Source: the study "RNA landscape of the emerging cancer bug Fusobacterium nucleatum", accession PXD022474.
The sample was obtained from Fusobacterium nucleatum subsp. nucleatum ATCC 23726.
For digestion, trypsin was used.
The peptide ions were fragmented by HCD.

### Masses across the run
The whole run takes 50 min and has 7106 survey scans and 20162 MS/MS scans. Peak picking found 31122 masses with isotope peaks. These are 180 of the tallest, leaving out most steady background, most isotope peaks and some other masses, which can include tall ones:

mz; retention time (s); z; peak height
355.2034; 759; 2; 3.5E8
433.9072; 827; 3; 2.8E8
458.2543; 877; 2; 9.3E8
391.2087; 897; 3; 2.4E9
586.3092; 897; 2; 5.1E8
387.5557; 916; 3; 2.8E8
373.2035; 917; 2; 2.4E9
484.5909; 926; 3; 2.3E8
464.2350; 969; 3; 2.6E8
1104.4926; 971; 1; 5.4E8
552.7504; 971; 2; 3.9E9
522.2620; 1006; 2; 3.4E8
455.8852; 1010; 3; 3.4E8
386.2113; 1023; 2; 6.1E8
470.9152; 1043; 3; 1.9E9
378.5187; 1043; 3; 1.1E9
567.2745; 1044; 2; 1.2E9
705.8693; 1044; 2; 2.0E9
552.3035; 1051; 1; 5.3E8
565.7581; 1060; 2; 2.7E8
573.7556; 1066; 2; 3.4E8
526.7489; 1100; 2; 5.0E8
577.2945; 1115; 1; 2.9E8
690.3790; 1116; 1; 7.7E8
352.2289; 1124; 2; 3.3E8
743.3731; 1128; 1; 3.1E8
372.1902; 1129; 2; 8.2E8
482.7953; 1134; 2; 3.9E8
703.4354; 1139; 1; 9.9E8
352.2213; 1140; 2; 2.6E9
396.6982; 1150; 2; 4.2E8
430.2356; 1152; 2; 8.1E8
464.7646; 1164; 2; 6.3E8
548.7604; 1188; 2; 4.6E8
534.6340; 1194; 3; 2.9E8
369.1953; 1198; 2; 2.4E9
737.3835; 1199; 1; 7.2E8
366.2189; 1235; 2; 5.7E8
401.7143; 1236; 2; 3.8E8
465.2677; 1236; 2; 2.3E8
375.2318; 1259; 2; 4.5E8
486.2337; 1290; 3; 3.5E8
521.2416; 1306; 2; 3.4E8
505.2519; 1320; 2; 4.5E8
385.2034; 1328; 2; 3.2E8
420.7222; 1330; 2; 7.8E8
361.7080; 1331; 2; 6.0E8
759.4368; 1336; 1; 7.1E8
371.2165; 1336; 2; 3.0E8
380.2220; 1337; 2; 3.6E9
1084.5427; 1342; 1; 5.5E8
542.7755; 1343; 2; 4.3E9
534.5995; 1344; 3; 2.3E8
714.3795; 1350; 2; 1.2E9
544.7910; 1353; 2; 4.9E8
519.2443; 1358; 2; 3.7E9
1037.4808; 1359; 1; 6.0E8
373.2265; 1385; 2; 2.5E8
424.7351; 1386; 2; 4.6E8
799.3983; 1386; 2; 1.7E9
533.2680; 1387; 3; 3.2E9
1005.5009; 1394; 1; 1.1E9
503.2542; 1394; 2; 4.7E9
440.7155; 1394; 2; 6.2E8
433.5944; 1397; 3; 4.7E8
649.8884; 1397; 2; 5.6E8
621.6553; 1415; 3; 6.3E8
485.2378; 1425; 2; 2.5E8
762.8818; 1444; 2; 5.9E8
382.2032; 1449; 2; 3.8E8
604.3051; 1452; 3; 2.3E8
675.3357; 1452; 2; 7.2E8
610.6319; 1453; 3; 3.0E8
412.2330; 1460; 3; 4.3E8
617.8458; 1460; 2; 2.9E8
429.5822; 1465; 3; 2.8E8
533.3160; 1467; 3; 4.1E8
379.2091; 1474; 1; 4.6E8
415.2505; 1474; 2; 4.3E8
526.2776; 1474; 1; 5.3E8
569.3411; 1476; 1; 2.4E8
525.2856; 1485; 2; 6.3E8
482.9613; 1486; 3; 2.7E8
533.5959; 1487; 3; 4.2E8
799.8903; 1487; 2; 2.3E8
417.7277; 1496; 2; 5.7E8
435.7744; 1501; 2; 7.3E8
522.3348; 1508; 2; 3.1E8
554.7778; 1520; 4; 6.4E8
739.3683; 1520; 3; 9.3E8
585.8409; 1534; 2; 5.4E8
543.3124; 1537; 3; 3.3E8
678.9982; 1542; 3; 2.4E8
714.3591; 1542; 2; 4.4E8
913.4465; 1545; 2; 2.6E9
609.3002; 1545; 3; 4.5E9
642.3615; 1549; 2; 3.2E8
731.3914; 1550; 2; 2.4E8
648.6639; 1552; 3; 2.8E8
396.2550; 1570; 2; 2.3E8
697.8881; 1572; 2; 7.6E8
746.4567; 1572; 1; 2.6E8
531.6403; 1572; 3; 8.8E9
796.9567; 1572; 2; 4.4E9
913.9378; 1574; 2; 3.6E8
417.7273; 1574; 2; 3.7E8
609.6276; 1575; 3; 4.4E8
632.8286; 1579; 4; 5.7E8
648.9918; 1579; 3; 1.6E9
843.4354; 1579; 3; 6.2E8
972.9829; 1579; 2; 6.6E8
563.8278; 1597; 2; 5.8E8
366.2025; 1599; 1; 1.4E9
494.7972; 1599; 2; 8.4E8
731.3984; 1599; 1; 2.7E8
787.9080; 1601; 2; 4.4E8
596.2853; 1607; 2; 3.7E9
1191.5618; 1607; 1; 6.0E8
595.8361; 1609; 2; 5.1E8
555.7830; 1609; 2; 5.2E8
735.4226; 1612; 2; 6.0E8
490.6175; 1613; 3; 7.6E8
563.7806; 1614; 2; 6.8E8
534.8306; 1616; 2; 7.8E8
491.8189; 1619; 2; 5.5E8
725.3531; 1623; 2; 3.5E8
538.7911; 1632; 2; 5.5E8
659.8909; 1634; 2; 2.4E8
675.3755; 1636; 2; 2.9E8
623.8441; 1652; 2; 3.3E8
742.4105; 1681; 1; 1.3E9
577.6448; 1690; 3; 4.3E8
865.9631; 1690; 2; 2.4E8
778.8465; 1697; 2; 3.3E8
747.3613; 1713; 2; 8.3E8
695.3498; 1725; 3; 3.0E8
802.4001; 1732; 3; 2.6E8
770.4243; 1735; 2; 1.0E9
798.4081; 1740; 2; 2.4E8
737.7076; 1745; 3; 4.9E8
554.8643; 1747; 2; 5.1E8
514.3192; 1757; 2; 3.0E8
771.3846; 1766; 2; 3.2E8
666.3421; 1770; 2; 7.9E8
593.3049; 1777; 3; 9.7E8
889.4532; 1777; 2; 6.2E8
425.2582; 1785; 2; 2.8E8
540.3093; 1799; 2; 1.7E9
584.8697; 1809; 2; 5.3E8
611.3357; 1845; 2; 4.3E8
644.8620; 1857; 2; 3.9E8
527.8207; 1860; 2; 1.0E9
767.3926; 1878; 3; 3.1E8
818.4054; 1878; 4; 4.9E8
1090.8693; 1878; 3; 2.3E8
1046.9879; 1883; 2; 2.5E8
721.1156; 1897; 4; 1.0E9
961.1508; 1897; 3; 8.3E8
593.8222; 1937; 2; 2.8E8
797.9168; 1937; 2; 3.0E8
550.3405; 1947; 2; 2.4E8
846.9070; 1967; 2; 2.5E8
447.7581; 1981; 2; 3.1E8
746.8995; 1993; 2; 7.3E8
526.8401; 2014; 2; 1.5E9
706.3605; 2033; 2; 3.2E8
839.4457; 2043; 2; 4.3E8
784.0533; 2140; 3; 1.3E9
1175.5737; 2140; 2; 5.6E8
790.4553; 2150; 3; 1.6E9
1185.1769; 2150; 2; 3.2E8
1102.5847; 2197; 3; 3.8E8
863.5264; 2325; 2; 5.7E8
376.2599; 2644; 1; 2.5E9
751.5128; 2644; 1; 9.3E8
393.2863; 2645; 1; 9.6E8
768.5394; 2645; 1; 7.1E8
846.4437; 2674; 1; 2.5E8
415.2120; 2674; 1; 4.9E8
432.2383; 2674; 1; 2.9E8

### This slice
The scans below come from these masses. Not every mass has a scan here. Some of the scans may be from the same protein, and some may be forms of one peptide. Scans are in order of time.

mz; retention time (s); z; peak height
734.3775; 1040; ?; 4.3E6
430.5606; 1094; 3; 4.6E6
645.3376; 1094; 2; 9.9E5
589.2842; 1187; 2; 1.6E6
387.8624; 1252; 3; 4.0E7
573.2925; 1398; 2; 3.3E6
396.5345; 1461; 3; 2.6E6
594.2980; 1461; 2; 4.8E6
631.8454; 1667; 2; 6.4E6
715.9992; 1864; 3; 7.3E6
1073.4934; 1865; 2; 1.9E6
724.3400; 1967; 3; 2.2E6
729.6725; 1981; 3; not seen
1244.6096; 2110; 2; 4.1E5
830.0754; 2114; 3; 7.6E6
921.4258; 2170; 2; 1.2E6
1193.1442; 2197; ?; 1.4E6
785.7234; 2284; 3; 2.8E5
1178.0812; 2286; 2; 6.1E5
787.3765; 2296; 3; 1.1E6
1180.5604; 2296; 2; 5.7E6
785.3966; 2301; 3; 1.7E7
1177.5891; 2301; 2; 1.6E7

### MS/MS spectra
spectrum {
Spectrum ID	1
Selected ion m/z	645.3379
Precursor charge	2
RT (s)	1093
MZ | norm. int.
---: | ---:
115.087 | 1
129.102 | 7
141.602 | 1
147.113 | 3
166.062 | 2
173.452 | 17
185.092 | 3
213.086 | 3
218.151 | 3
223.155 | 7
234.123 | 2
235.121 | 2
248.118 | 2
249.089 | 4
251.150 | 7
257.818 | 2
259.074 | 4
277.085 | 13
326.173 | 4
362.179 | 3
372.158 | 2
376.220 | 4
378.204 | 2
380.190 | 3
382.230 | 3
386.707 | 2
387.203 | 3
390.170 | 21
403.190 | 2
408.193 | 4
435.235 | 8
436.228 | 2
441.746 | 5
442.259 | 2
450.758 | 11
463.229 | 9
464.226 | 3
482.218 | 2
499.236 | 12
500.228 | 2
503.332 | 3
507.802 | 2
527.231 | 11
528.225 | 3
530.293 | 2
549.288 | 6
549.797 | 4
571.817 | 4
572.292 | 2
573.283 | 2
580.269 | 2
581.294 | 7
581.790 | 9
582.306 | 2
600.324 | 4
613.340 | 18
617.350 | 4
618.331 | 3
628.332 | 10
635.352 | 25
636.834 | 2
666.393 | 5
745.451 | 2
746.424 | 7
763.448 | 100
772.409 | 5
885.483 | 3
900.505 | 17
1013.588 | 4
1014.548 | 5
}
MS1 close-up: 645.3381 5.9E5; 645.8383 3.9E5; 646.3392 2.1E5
Matched peaks: 147.113 = y_1, 503.332 = y_4, 666.393 = y_5, 763.448 = y_6, 382.230 = y_6++, 900.505 = y_7, 450.758 = y_7++, 1013.588 = y_8, 571.817 = y_9++, 277.085 = b_2, 390.170 = b_3, 527.231 = b_4, 572.292 = b_9++, 129.102 = y_1-H2O, 746.424 = y_6-NH3, 441.746 = y_7-H2O++, 213.086 = b_2-CH4SO, 259.074 = b_2-H2O, 326.173 = b_3-CH4SO, 372.158 = b_3-H2O, 463.229 = b_4-CH4SO, 249.089 = a_2, 362.179 = a_3, 499.236 = a_4, 613.340 = prec-CH4SO++, 636.834 = prec-NH3++, 223.155 = LH-CO internal, 235.121 = HP internal, 251.150 = LH internal
First choice: M[Oxidation]ELHPYTVRK (99%)
Source protein: glycerophosphodiester phosphodiesterase (glpQ, D5REY0)

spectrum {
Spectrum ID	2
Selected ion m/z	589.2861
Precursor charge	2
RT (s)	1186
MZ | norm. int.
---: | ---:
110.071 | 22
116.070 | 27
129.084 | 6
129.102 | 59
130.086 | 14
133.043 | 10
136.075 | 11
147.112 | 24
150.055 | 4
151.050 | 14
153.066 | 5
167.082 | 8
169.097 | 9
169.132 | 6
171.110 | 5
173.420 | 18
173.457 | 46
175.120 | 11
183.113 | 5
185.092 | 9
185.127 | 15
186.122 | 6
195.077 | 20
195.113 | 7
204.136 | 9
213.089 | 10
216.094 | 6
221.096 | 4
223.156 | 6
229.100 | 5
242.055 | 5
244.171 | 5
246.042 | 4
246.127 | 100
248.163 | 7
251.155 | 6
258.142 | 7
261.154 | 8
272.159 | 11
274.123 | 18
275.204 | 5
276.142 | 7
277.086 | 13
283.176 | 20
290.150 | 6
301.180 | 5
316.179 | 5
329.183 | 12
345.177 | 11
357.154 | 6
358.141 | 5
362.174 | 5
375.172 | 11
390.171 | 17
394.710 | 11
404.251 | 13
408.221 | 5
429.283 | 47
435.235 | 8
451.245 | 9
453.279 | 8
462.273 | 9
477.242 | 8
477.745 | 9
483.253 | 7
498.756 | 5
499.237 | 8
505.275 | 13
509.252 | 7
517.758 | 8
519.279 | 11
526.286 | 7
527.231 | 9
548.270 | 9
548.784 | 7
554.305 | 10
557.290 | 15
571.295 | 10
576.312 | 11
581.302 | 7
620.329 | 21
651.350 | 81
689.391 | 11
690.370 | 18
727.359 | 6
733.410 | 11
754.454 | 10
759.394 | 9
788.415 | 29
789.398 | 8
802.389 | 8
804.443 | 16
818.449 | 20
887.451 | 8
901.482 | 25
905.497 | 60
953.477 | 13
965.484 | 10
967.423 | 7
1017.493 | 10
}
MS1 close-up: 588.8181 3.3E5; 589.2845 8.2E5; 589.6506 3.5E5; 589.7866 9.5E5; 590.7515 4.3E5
Matched peaks: no ion series assigned
First choice: unknown

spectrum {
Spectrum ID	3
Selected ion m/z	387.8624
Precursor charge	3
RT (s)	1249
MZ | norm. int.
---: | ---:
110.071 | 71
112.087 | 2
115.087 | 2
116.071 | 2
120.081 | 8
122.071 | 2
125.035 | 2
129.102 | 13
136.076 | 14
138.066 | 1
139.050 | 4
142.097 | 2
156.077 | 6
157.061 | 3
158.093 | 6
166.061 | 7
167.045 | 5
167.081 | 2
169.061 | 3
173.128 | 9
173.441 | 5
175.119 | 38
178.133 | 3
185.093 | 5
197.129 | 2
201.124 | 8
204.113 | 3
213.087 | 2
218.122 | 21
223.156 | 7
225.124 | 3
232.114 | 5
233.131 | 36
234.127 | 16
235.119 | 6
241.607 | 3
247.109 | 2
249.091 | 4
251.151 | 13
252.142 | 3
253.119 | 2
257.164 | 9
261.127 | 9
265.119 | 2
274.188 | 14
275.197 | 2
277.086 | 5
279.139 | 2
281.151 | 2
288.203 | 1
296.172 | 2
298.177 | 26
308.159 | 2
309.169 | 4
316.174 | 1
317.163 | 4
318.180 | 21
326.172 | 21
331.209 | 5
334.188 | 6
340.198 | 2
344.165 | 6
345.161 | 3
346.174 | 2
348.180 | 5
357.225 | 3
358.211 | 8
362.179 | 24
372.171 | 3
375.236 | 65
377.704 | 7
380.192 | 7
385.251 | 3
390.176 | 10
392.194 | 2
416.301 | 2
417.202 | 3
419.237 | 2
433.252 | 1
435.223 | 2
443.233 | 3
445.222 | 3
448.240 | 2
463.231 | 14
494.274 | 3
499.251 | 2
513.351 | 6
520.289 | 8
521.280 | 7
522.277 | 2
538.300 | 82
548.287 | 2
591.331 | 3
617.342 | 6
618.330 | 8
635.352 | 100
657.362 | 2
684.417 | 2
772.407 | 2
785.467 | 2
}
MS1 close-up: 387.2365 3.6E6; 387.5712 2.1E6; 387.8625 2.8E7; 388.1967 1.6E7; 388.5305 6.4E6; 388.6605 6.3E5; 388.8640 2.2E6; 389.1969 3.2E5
Compared with scan 1, the neutral mass is about 128.10 Da lighter. The peaks in common include that scan's b_2. Moved by the same mass, divided by the ion's charge: scan 1's y_4 to 375.236 (y_3 here), y_5 to 538.300 (y_4 here), y_6 to 635.352 (y_5 here), y_6++ to 318.180 (y_5++ here), y_7 to 772.407 (y_6 here).
Matched peaks: 175.119 = y_1, 274.188 = y_2, 375.236 = y_3, 538.300 = y_4, 635.352 = y_5, 318.180 = y_5++, 772.407 = y_6, 277.086 = b_2, 158.093 = y_1-NH3, 257.164 = y_2-NH3, 357.225 = y_3-H2O, 358.211 = y_3-NH3, 520.289 = y_4-H2O, 617.342 = y_5-H2O, 618.330 = y_5-NH3, 377.704 = y_6-H2O++, 213.087 = b_2-CH4SO, 326.172 = b_3-CH4SO, 463.231 = b_4-CH4SO, 249.091 = a_2, 362.179 = a_3, 173.128 = TV-CO internal, 201.124 = TV internal, 223.156 = LH-CO internal, 235.119 = HP internal, 247.109 = YT-H2O internal, 251.151 = LH internal, 265.119 = YT internal, 380.192 = ELH internal, 110.071 = immonium H, 112.087 = immonium R-NH3, 136.076 = immonium Y
First choice: M[Oxidation]ELHPYTVR (99%)
Source protein: glycerophosphodiester phosphodiesterase (glpQ, D5REY0)
Probable second peptide in the scan: FKVTGNPLRK (3+), giving 416.301 = y_3, 513.351 = y_4, 684.417 = y_6, 785.467 = y_7

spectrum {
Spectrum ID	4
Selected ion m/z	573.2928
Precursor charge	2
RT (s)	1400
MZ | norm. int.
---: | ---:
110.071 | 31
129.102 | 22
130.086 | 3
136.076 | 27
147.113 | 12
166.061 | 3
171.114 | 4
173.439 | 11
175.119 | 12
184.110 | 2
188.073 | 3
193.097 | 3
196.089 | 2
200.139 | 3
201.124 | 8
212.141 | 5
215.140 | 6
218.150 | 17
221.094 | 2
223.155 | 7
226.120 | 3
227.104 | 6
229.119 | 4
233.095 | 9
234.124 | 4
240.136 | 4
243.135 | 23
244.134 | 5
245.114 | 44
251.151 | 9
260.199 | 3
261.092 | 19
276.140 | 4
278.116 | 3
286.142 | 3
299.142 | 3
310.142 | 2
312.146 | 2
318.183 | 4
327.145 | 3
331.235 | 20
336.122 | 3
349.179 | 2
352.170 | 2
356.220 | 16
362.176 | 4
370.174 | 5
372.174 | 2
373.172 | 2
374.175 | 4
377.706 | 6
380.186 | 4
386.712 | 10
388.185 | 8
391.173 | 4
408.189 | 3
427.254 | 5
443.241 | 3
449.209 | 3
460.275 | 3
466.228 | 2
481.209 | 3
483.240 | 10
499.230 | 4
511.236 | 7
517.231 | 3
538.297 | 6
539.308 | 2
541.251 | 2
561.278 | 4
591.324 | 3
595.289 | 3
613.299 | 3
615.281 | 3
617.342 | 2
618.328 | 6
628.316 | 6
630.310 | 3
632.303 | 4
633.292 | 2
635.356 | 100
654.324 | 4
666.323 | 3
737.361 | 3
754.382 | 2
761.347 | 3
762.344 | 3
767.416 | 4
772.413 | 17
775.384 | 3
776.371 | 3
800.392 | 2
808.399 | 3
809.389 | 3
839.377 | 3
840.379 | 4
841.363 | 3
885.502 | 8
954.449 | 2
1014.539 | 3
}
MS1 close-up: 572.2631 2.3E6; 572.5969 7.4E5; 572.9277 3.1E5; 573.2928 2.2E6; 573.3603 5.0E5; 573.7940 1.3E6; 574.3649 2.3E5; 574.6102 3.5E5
Relative to scan 3, the neutral mass is about 15.99 Da lighter. Recurring here: scan 3's y_1, y_4, y_5, y_5++ and y_6. Moved by the same mass: scan 3's b_2 to 261.092.
Matched peaks: 175.119 = y_1, 538.297 = y_4, 635.356 = y_5, 318.183 = y_5++, 772.413 = y_6, 386.712 = y_6++, 885.502 = y_7, 1014.539 = y_8, 261.092 = b_2, 374.175 = b_3, 511.236 = b_4, 617.342 = y_5-H2O, 618.328 = y_5-NH3, 377.706 = y_6-H2O++, 233.095 = a_2, 483.240 = a_4, 362.176 = PYT internal, 499.230 = HPYT internal, 110.071 = immonium H, 136.076 = immonium Y
First choice: MELHPYTVR (99%)
Source protein: glycerophosphodiester phosphodiesterase (glpQ, D5REY0)

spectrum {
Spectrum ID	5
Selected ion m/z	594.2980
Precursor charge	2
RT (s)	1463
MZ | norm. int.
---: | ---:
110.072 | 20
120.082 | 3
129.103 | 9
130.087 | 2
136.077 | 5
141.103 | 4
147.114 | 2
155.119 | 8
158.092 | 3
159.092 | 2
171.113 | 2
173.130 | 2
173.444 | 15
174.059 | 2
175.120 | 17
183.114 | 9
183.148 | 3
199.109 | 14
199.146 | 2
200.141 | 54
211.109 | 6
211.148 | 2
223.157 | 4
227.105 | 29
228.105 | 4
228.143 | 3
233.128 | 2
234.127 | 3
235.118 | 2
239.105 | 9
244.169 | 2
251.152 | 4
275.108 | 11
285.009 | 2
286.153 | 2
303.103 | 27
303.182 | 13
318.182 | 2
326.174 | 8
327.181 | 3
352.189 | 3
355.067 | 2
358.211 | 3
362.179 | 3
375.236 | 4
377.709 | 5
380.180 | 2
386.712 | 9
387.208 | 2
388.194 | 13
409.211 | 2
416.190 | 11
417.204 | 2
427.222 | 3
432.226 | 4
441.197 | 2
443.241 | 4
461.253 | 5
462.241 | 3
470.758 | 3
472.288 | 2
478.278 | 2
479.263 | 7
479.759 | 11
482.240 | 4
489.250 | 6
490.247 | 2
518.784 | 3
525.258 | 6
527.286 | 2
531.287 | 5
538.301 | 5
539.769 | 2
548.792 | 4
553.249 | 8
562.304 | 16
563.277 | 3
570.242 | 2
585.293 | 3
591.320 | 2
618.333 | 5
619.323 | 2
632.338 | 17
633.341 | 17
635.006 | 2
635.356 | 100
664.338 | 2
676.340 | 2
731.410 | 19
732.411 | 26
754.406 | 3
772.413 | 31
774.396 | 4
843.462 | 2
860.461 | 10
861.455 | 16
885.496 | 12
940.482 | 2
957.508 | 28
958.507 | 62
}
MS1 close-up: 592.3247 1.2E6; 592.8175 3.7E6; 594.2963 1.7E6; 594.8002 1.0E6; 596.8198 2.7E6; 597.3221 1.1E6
Relative to scan 4, this peptide measures about 42.01 Da heavier. Shared peaks include scan 4's y_1, y_4, y_5, y_5++, y_6, y_6++ and y_7. Moved by the same mass: that scan's b_2 to 303.103, b_3 to 416.190, b_4 to 553.249.
Matched peaks: 175.120 = y_1, 375.236 = y_3, 538.301 = y_4, 635.356 = y_5, 318.182 = y_5++, 772.413 = y_6, 386.712 = y_6++, 885.496 = y_7, 174.059 = b_1, 303.103 = b_2, 416.190 = b_3, 553.249 = b_4, 158.092 = y_1-NH3, 358.211 = y_3-NH3, 618.333 = y_5-NH3, 754.406 = y_6-H2O, 377.709 = y_6-H2O++, 275.108 = a_2, 388.194 = a_3, 585.293 = prec-H2O++, 110.072 = immonium H, 136.077 = immonium Y
First choice: [Acetyl]-MELHPYTVR (85%)
Source protein: glycerophosphodiester phosphodiesterase (glpQ, D5REY0)

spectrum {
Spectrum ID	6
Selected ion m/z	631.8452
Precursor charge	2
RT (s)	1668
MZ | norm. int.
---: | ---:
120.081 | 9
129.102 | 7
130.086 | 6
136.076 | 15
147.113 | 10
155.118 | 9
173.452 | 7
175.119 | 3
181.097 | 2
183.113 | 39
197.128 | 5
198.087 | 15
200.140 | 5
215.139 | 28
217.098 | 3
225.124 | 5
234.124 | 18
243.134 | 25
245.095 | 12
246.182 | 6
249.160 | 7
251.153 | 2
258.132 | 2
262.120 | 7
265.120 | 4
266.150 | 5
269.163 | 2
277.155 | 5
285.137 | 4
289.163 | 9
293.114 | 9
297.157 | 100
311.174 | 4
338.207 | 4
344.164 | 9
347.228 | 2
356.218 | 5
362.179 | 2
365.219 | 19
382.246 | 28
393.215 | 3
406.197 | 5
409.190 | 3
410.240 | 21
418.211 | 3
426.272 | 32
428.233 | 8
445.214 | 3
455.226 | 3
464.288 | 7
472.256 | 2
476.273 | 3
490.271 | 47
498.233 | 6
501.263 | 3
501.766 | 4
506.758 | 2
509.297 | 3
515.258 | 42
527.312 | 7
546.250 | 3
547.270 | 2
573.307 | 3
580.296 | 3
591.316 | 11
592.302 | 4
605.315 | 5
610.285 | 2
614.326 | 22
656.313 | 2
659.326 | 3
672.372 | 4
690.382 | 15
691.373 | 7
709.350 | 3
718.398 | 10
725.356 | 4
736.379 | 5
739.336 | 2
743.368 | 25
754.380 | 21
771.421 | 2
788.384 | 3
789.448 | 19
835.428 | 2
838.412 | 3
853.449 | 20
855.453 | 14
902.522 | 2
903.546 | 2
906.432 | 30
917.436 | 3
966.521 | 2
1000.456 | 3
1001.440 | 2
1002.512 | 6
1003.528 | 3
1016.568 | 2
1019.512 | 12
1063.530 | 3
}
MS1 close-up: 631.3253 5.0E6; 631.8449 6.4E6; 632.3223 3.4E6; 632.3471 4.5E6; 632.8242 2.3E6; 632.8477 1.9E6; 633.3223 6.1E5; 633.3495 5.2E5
Matched peaks: 147.113 = y_1, 246.182 = y_2, 393.215 = y_3, 490.271 = y_4, 591.316 = y_5, 754.380 = y_6, 853.449 = y_7, 183.113 = b_2, 297.157 = b_3, 410.240 = b_4, 672.372 = b_6, 129.102 = y_1-H2O, 130.086 = y_1-NH3, 426.272 = y_4-CH4SO, 472.256 = y_4-H2O, 573.307 = y_5-H2O, 690.382 = y_6-CH4SO, 789.448 = y_7-CH4SO, 155.118 = a_2, 269.163 = a_3, 382.246 = a_4, 344.164 = PM[Oxidation]V internal, 445.214 = TPM[Oxidation]V internal, 136.076 = immonium Y
First choice: [Delta:H(2)C(2)]-VGNIVYTPM[Oxidation]VK (90%)
Source protein: glycerophosphodiester phosphodiesterase (glpQ, D5REY0)

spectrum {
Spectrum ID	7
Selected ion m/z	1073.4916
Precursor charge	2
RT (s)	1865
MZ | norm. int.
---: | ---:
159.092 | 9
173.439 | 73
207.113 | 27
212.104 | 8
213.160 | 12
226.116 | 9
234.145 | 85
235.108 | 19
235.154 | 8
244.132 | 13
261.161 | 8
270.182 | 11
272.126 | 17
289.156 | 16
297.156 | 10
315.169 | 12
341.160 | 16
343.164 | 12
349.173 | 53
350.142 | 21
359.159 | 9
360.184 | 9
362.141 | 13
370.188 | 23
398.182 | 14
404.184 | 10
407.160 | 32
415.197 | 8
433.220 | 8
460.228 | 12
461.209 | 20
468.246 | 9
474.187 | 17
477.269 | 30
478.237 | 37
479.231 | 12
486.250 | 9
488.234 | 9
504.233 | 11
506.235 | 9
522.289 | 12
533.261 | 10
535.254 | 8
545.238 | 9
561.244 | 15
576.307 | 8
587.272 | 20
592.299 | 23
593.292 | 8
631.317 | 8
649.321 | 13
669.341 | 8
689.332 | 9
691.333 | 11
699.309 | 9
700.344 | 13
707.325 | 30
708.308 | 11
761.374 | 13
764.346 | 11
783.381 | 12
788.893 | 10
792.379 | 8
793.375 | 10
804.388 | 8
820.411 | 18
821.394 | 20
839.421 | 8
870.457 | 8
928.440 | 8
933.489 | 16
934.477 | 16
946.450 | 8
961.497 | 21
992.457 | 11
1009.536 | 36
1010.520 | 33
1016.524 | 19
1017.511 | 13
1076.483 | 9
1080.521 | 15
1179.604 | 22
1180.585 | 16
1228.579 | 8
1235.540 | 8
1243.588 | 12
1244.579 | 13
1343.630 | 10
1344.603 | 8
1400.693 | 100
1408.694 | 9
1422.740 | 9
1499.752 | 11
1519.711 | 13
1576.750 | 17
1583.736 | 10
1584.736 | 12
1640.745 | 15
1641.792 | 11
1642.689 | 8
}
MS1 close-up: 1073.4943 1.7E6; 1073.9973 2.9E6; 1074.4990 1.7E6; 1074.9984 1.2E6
Matched peaks: 234.145 = y_2, 349.173 = y_3, 477.269 = y_4, 592.299 = y_5, 707.325 = y_6, 820.411 = y_7, 933.489 = y_8, 1080.521 = y_9, 1243.588 = y_10, 1583.736 = y_13, 792.379 = y_13++, 1640.745 = y_14, 235.108 = b_2, 407.160 = b_4, 1016.524 = y_9-CH4SO, 783.381 = y_13-H2O++, 545.238 = b_6-H2O, 699.309 = b_8-H2O, 207.113 = a_2, 212.104 = GPG internal, 272.126 = DGV internal, 341.160 = PGW internal, 343.164 = ADGV internal, 359.159 = DDK internal, 398.182 = GPGW internal, 474.187 = DDKN[Deamidated] internal, 764.346 = PGWYM[Oxidation]L internal, 159.092 = immonium W, 1584.736 = y_13 isotope
First choice: YADGVGPGWYM[Oxidation]LIDDKN[Deamidated]SK (99%)
Source protein: glycerophosphodiester phosphodiesterase (glpQ, D5REY0)

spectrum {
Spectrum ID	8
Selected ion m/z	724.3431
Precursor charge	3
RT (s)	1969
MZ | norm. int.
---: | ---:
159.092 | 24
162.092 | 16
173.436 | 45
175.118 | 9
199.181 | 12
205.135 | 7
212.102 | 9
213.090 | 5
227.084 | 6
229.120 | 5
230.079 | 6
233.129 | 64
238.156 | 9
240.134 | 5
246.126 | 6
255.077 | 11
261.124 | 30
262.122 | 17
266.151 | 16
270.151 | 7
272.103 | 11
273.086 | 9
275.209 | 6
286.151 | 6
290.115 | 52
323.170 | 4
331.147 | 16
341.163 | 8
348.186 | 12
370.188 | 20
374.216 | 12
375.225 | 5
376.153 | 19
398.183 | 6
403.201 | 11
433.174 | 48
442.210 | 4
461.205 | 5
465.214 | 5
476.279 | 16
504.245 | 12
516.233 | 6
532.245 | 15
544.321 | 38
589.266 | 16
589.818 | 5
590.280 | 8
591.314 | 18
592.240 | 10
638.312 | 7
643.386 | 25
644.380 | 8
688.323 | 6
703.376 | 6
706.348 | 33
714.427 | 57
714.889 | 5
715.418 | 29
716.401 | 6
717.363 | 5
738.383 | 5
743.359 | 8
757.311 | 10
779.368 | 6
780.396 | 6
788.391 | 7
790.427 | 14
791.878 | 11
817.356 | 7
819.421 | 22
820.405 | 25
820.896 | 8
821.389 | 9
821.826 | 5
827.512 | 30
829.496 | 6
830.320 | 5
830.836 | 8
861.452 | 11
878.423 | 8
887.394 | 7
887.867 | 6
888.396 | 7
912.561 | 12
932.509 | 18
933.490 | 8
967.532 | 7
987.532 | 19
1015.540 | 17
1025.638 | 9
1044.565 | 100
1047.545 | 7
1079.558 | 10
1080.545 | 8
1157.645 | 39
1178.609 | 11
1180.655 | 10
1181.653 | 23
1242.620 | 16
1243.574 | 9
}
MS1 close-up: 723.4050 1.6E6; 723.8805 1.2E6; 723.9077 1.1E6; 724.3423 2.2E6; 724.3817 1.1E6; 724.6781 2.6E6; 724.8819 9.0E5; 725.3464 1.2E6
Matched peaks: 348.186 = y_3, 476.279 = y_4, 591.314 = y_5, 706.348 = y_6, 819.421 = y_7, 932.509 = y_8, 1079.558 = y_9, 1242.620 = y_10, 743.359 = y_12++, 791.878 = y_13++, 820.405 = y_14++, 261.124 = b_2, 376.153 = b_3, 433.174 = b_4, 532.245 = b_5, 589.266 = b_6, 688.323 = y_6-H2O, 1178.609 = y_10-CH4SO, 162.092 = a_1, 233.129 = a_2, 504.245 = a_5, 341.163 = PGW internal, 374.216 = M[Oxidation]LI internal, 398.183 = GPGW internal, 159.092 = immonium W
First choice: [Delta:H(2)C(2)]-YADGVGPGWYM[Oxidation]LIDDKNSK (90%)
Source protein: glycerophosphodiester phosphodiesterase (glpQ, D5REY0)

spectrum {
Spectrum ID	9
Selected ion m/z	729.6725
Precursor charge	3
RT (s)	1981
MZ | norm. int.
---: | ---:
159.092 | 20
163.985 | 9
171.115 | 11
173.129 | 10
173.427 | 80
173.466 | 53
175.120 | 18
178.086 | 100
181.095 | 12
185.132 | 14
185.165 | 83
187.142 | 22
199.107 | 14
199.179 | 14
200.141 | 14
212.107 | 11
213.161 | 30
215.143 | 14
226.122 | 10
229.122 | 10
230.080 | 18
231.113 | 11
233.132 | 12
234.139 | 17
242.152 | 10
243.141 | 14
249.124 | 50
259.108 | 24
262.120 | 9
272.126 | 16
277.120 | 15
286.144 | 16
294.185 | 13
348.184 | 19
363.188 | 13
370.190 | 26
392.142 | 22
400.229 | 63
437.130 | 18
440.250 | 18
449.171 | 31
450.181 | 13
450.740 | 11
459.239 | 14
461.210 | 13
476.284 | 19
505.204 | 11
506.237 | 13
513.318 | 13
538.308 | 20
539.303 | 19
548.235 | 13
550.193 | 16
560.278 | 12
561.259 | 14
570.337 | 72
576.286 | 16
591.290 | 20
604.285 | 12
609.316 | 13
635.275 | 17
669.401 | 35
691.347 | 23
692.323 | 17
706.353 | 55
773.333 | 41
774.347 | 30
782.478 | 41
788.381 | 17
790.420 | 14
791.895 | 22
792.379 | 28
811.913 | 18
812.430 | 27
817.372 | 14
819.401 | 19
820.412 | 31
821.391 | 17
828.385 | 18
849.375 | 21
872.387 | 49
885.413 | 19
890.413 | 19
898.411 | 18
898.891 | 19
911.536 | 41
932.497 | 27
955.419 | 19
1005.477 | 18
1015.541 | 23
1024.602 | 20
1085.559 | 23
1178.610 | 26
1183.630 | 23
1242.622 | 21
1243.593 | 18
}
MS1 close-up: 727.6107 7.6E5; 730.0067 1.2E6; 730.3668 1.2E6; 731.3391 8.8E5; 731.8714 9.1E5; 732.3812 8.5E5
Matched peaks: 348.184 = y_3, 476.284 = y_4, 932.497 = y_8, 1242.622 = y_10, 791.895 = y_13++, 277.120 = b_2, 392.142 = b_3, 449.171 = b_4, 548.235 = b_5, 1015.541 = y_9-CH4SO, 1178.610 = y_10-CH4SO, 259.108 = b_2-H2O, 178.086 = a_1, 249.124 = a_2, 159.092 = immonium W
First choice: [Acetyl]-YADGVGPGWYM[Oxidation]LIDDKNSK (35%)
Source protein: glycerophosphodiester phosphodiesterase (glpQ, D5REY0), if the peptide is right

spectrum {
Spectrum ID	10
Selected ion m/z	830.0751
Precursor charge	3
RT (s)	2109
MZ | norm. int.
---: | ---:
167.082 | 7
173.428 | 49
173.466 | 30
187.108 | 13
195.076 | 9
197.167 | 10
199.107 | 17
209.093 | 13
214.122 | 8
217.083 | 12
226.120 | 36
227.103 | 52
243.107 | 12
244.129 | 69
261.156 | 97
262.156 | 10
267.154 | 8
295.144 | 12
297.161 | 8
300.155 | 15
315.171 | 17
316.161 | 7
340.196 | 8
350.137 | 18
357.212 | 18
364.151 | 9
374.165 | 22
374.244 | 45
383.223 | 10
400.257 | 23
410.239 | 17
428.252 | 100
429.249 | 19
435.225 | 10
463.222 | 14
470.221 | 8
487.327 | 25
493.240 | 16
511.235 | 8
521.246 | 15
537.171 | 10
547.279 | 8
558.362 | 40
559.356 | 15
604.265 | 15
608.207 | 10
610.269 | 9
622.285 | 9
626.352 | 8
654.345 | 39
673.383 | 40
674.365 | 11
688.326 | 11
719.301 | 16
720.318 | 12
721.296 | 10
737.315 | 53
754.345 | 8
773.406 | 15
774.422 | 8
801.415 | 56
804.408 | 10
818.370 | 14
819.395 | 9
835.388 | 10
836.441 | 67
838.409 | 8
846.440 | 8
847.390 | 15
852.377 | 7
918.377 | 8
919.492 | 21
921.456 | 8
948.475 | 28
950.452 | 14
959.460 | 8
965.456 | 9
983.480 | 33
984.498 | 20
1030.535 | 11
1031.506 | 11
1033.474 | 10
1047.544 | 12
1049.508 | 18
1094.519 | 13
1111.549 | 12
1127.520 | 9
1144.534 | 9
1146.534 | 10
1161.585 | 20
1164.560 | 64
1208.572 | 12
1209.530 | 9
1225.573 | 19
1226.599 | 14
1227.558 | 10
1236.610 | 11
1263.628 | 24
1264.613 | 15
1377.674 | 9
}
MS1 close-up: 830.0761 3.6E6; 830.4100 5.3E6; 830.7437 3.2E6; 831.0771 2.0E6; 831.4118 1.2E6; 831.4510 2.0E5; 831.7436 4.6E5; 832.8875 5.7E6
Matched peaks: 261.156 = y_2, 374.244 = y_3, 487.327 = y_4, 558.362 = y_5, 673.383 = y_6, 836.441 = y_7, 983.480 = y_8, 1111.549 = y_9, 1225.573 = y_10, 244.129 = b_2, 315.171 = b_3, 428.252 = b_4, 654.345 = b_6, 801.415 = b_7, 948.475 = b_8, 1164.560 = b_10, 1263.628 = b_11, 1377.674 = b_12, 357.212 = y_3-NH3, 919.492 = y_8-CH4SO, 1047.544 = y_9-CH4SO, 1094.519 = y_9-NH3, 547.279 = y_9-H2O++, 1161.585 = y_10-CH4SO, 1208.572 = y_10-NH3, 835.388 = y_14-H2O++, 226.120 = b_2-H2O, 227.103 = b_2-NH3, 297.161 = b_3-H2O, 410.239 = b_4-H2O, 1031.506 = b_9-H2O, 1146.534 = b_10-H2O, 818.370 = b_14-NH3++, 400.257 = a_4, 626.352 = a_6, 217.083 = TD internal, 295.144 = FF internal, 300.155 = DAL internal, 350.137 = YDA internal, 364.151 = FTD internal, 463.222 = FTDV internal, 622.285 = PEFFT internal, 737.315 = PEFFTD internal
First choice: KDALPEFFTDVNQM[Oxidation]YDALLNK (99%)
Source protein: glycerophosphodiester phosphodiesterase (glpQ, D5REY0)

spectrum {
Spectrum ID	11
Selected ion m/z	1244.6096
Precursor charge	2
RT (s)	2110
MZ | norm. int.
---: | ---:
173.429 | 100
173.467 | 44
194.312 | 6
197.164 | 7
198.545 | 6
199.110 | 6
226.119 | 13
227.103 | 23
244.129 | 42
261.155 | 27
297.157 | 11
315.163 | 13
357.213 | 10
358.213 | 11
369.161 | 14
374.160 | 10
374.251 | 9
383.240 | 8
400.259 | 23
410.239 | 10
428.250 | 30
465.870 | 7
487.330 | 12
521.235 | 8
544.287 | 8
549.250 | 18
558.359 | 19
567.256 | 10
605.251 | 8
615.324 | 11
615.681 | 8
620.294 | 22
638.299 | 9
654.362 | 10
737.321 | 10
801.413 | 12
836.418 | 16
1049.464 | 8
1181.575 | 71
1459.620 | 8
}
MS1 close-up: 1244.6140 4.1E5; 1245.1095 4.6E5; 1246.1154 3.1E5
The same neutral mass as scan 10, in a different charge state and at about the same time. Recurring here: scan 10's b_2, b_3, b_4, b_7, y_2 and y_5.
Matched peaks: 261.155 = y_2, 558.359 = y_5, 244.129 = b_2, 315.163 = b_3, 428.250 = b_4, 801.413 = b_7, 357.213 = y_3-NH3, 226.119 = b_2-H2O, 227.103 = b_2-NH3, 297.157 = b_3-H2O, 410.239 = b_4-H2O, 521.235 = PEFF internal
First choice: KDALPEFFTDVNQM[Oxidation]YDALLNK (90%)
Source protein: glycerophosphodiester phosphodiesterase (glpQ, D5REY0)

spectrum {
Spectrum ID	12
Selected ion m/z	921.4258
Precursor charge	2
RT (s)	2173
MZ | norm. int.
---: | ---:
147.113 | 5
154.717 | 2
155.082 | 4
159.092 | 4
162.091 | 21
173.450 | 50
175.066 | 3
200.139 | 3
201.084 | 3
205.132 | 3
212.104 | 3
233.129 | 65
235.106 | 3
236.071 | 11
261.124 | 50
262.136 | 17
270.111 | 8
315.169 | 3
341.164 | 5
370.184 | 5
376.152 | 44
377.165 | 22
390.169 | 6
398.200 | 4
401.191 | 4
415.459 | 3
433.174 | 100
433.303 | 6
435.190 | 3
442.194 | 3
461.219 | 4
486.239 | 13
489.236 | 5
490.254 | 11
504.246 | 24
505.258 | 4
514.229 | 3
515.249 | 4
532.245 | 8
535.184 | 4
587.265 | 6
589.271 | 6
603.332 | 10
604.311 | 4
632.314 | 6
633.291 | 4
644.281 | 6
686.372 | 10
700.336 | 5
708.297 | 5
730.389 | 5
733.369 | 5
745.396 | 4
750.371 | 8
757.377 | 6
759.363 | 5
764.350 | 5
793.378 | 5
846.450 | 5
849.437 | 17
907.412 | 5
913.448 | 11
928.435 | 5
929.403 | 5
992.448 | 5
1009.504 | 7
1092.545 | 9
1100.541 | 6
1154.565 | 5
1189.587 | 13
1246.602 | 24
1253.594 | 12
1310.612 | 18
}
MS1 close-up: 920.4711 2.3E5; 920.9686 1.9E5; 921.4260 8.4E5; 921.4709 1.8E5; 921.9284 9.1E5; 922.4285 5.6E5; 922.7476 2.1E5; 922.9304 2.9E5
Relative to scan 8, the neutral mass is about 329.17 Da lighter. The peaks in common include scan 8's b_2, b_3, b_4, b_5 and b_6. Shifted by that mass: that scan's y_4 to 147.113 (y_1 here), y_5 to 262.136 (y_2 here), y_7 to 490.254 (y_4 here), y_8 to 603.332 (y_5 here), y_9 to 750.371 (y_6 here).
Matched peaks: 147.113 = y_1, 262.136 = y_2, 377.165 = y_3, 490.254 = y_4, 603.332 = y_5, 750.371 = y_6, 913.448 = y_7, 1253.594 = y_10, 1310.612 = y_11, 261.124 = b_2, 376.152 = b_3, 433.174 = b_4, 532.245 = b_5, 589.271 = b_6, 929.403 = b_9, 686.372 = y_6-CH4SO, 849.437 = y_7-CH4SO, 1092.545 = y_9-CH4SO, 1189.587 = y_10-CH4SO, 514.229 = b_5-H2O, 162.091 = a_1, 233.129 = a_2, 504.246 = a_5, 155.082 = GP internal, 212.104 = GPG internal, 341.164 = PGW internal, 489.236 = M[Oxidation]LID internal, 764.350 = PGWYM[Oxidation]L internal, 159.092 = immonium W
First choice: [Delta:H(2)C(2)]-YADGVGPGWYM[Oxidation]LIDDK (90%)
Source protein: glycerophosphodiester phosphodiesterase (glpQ, D5REY0)

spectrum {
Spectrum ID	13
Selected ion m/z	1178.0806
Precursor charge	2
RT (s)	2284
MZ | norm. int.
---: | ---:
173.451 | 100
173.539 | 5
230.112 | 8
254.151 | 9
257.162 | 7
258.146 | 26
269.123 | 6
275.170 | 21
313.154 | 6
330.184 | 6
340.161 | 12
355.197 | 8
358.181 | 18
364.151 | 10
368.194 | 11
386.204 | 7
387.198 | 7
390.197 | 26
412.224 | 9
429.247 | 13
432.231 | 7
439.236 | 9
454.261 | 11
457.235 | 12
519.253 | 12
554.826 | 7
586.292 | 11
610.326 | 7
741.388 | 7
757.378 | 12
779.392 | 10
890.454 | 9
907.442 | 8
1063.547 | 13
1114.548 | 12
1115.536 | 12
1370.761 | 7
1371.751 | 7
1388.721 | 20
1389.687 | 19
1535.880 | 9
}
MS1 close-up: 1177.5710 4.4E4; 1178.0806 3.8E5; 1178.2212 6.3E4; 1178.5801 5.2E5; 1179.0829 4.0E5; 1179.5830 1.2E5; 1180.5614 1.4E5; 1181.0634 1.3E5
Matched peaks: 275.170 = y_2, 390.197 = y_3, 779.392 = y_6, 907.442 = y_7, 1063.547 = y_9, 1388.721 = y_12, 457.235 = b_6, 257.162 = y_2-H2O, 258.146 = y_2-NH3, 340.161 = b_5-H2O, 439.236 = b_6-H2O, 586.292 = b_7-H2O, 429.247 = a_6, 230.112 = GAT internal, 364.151 = FTD internal
First choice: AGATGVFTDFPDLGVQFLEN[Deamidated]QK (90%)
Source protein: glycerophosphodiester phosphodiesterase (glpQ, D5REY0)

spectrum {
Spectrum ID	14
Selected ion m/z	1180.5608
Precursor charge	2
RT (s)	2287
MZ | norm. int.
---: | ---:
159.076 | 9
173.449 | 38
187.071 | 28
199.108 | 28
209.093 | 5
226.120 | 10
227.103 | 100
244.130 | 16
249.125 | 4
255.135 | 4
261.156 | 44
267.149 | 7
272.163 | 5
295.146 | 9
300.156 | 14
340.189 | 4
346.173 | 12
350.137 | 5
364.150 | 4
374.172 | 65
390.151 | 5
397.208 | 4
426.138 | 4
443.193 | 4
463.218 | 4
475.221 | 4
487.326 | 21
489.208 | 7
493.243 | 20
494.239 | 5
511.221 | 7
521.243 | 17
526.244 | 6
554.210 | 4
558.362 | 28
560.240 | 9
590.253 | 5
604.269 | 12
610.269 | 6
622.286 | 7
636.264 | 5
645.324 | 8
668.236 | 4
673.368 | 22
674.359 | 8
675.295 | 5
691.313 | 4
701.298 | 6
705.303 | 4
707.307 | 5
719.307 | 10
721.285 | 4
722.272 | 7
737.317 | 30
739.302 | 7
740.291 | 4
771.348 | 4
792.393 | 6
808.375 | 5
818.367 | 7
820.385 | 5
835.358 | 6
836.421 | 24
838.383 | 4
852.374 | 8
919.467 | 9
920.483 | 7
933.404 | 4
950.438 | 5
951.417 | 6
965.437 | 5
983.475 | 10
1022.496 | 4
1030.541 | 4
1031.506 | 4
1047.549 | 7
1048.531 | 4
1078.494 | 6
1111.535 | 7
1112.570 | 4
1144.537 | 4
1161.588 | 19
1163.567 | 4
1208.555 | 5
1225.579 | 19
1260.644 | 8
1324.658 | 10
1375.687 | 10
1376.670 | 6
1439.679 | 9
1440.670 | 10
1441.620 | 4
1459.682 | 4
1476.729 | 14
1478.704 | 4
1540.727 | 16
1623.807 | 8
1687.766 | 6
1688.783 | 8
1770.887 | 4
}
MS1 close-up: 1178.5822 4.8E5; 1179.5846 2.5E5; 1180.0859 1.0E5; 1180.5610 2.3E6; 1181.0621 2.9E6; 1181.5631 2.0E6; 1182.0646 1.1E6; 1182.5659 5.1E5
Compared with scan 10, the neutral mass is about 128.10 Da lighter. Recurring here: scan 10's y_2, y_4, y_5, y_8, y_9 and y_10. Shifted by that mass: scan 10's b_3 to 187.071 (b_2 here), b_4 to 300.156 (b_3 here), b_6 to 526.244 (b_5 here), b_8 to 820.385 (b_7 here).
Matched peaks: 261.156 = y_2, 487.326 = y_4, 558.362 = y_5, 983.475 = y_8, 1111.535 = y_9, 1225.579 = y_10, 1324.658 = y_11, 1439.679 = y_12, 1540.727 = y_13, 1687.766 = y_14, 187.071 = b_2, 300.156 = b_3, 397.208 = b_4, 526.244 = b_5, 820.385 = b_7, 244.130 = y_2-NH3, 1047.549 = y_9-CH4SO, 1161.588 = y_10-CH4SO, 1208.555 = y_10-NH3, 1375.687 = y_12-CH4SO, 1476.729 = y_13-CH4SO, 1623.807 = y_14-CH4SO, 159.076 = a_2, 272.163 = a_3, 792.393 = a_7, 340.189 = LPE internal, 364.150 = FTD internal, 374.172 = PEF internal, 463.218 = FTDV internal, 489.208 = VNQM[Oxidation] internal, 511.221 = FFTD internal, 622.286 = PEFFT internal, 737.317 = PEFFTD internal, 1440.670 = y_12 isotope, 1688.783 = y_14 isotope
First choice: DALPEFFTDVNQM[Oxidation]YDALLNK (99%)
Source protein: glycerophosphodiester phosphodiesterase (glpQ, D5REY0)

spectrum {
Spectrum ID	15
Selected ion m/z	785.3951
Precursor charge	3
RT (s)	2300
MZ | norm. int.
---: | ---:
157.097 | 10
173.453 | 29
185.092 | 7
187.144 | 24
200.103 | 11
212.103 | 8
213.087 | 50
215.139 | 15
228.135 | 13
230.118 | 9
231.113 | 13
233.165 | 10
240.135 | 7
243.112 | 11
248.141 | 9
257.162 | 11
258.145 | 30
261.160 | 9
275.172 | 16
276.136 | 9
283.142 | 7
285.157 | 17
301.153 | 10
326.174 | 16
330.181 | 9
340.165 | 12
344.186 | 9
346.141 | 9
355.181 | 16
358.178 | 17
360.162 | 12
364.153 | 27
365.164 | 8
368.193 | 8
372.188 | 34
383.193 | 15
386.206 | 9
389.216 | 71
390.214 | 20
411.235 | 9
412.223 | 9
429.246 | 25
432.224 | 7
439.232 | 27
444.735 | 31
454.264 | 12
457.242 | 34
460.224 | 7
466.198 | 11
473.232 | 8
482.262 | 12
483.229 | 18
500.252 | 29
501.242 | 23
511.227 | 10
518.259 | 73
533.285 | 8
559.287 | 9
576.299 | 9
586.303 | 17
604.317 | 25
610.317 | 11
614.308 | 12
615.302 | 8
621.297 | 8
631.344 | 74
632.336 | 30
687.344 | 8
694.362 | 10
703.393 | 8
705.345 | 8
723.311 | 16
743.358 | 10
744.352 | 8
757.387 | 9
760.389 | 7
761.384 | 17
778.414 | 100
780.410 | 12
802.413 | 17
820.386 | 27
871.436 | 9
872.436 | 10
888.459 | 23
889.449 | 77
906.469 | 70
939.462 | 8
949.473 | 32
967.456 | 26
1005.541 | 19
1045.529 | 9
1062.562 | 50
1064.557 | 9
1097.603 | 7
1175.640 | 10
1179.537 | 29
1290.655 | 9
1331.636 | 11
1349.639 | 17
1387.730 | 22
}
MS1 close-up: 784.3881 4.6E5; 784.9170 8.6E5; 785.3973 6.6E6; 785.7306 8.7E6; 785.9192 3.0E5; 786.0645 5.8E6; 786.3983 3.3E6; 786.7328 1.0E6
Against scan 13, the neutral mass is about 0.98 Da lighter. The peaks in common include that scan's b_6 and y_2. Moved by the same mass: scan 13's y_3 to 389.216, y_6 to 778.414, y_7 to 906.469, y_9 to 1062.562, y_12 to 1387.730.
Matched peaks: 275.172 = y_2, 389.216 = y_3, 518.259 = y_4, 631.344 = y_5, 778.414 = y_6, 906.469 = y_7, 1005.541 = y_8, 1062.562 = y_9, 1175.640 = y_10, 1387.730 = y_12, 694.362 = y_12++, 949.473 = y_16++, 200.103 = b_3, 301.153 = b_4, 358.178 = b_5, 457.242 = b_6, 604.317 = b_7, 820.386 = b_9, 967.456 = b_10, 1179.537 = b_12, 1349.639 = b_14, 257.162 = y_2-H2O, 258.145 = y_2-NH3, 372.188 = y_3-NH3, 500.252 = y_4-H2O, 614.308 = y_5-NH3, 761.384 = y_6-NH3, 888.459 = y_7-H2O, 889.449 = y_7-NH3, 444.735 = y_7-H2O++, 1045.529 = y_9-NH3, 283.142 = b_4-H2O, 340.165 = b_5-H2O, 439.232 = b_6-H2O, 586.303 = b_7-H2O, 687.344 = b_8-H2O, 1331.636 = b_14-H2O, 330.181 = a_5, 429.246 = a_6, 939.462 = a_10, 157.097 = GV internal, 185.092 = PD-CO internal, 213.087 = PD internal, 228.135 = VQ internal, 233.165 = FL-CO internal, 248.141 = QF-CO internal, 261.160 = FL internal, 276.136 = QF internal, 285.157 = GVQ internal, 326.174 = PDL internal, 346.141 = FTD-H2O internal, 364.153 = FTD internal, 383.193 = PDLG internal, 432.224 = GVQF internal, 482.262 = PDLGV internal, 610.317 = PDLGVQ internal
First choice: AGATGVFTDFPDLGVQFLENQK (99%)
Source protein: glycerophosphodiester phosphodiesterase (glpQ, D5REY0)

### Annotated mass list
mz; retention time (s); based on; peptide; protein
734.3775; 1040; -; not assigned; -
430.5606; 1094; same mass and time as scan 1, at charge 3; M[Oxidation]ELHPYTVRK; glpQ
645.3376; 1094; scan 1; M[Oxidation]ELHPYTVRK; glpQ
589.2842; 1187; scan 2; not assigned; -
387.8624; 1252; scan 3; M[Oxidation]ELHPYTVR; glpQ
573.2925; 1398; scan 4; MELHPYTVR; glpQ
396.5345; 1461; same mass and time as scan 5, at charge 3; [Acetyl]-MELHPYTVR; glpQ
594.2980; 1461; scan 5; [Acetyl]-MELHPYTVR; glpQ
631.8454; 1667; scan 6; [Delta:H(2)C(2)]-VGNIVYTPM[Oxidation]VK; glpQ
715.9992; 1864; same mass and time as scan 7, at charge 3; YADGVGPGWYM[Oxidation]LIDDKN[Deamidated]SK; glpQ
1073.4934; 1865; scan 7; YADGVGPGWYM[Oxidation]LIDDKN[Deamidated]SK; glpQ
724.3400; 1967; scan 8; [Delta:H(2)C(2)]-YADGVGPGWYM[Oxidation]LIDDKNSK; glpQ
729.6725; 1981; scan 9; [Acetyl]-YADGVGPGWYM[Oxidation]LIDDKNSK (only a guess); glpQ, if the peptide is right
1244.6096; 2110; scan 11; KDALPEFFTDVNQM[Oxidation]YDALLNK; glpQ
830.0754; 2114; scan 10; KDALPEFFTDVNQM[Oxidation]YDALLNK; glpQ
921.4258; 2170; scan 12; [Delta:H(2)C(2)]-YADGVGPGWYM[Oxidation]LIDDK; glpQ
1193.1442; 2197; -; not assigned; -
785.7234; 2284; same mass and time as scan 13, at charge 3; AGATGVFTDFPDLGVQFLEN[Deamidated]QK; glpQ
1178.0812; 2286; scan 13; AGATGVFTDFPDLGVQFLEN[Deamidated]QK; glpQ
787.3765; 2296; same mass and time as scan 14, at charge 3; DALPEFFTDVNQM[Oxidation]YDALLNK; glpQ
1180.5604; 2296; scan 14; DALPEFFTDVNQM[Oxidation]YDALLNK; glpQ
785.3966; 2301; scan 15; AGATGVFTDFPDLGVQFLENQK; glpQ
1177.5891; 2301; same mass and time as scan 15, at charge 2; AGATGVFTDFPDLGVQFLENQK; glpQ

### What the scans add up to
- Scans 1, 3, 4, 5, 6, 7, 8, 10, 11, 12, 13, 14 and 15: 8 peptides of glycerophosphodiester phosphodiesterase (glpQ, D5REY0). These scans cover residues 267-296 and 303-354 of its 357 residues. Scan 9 may belong here too.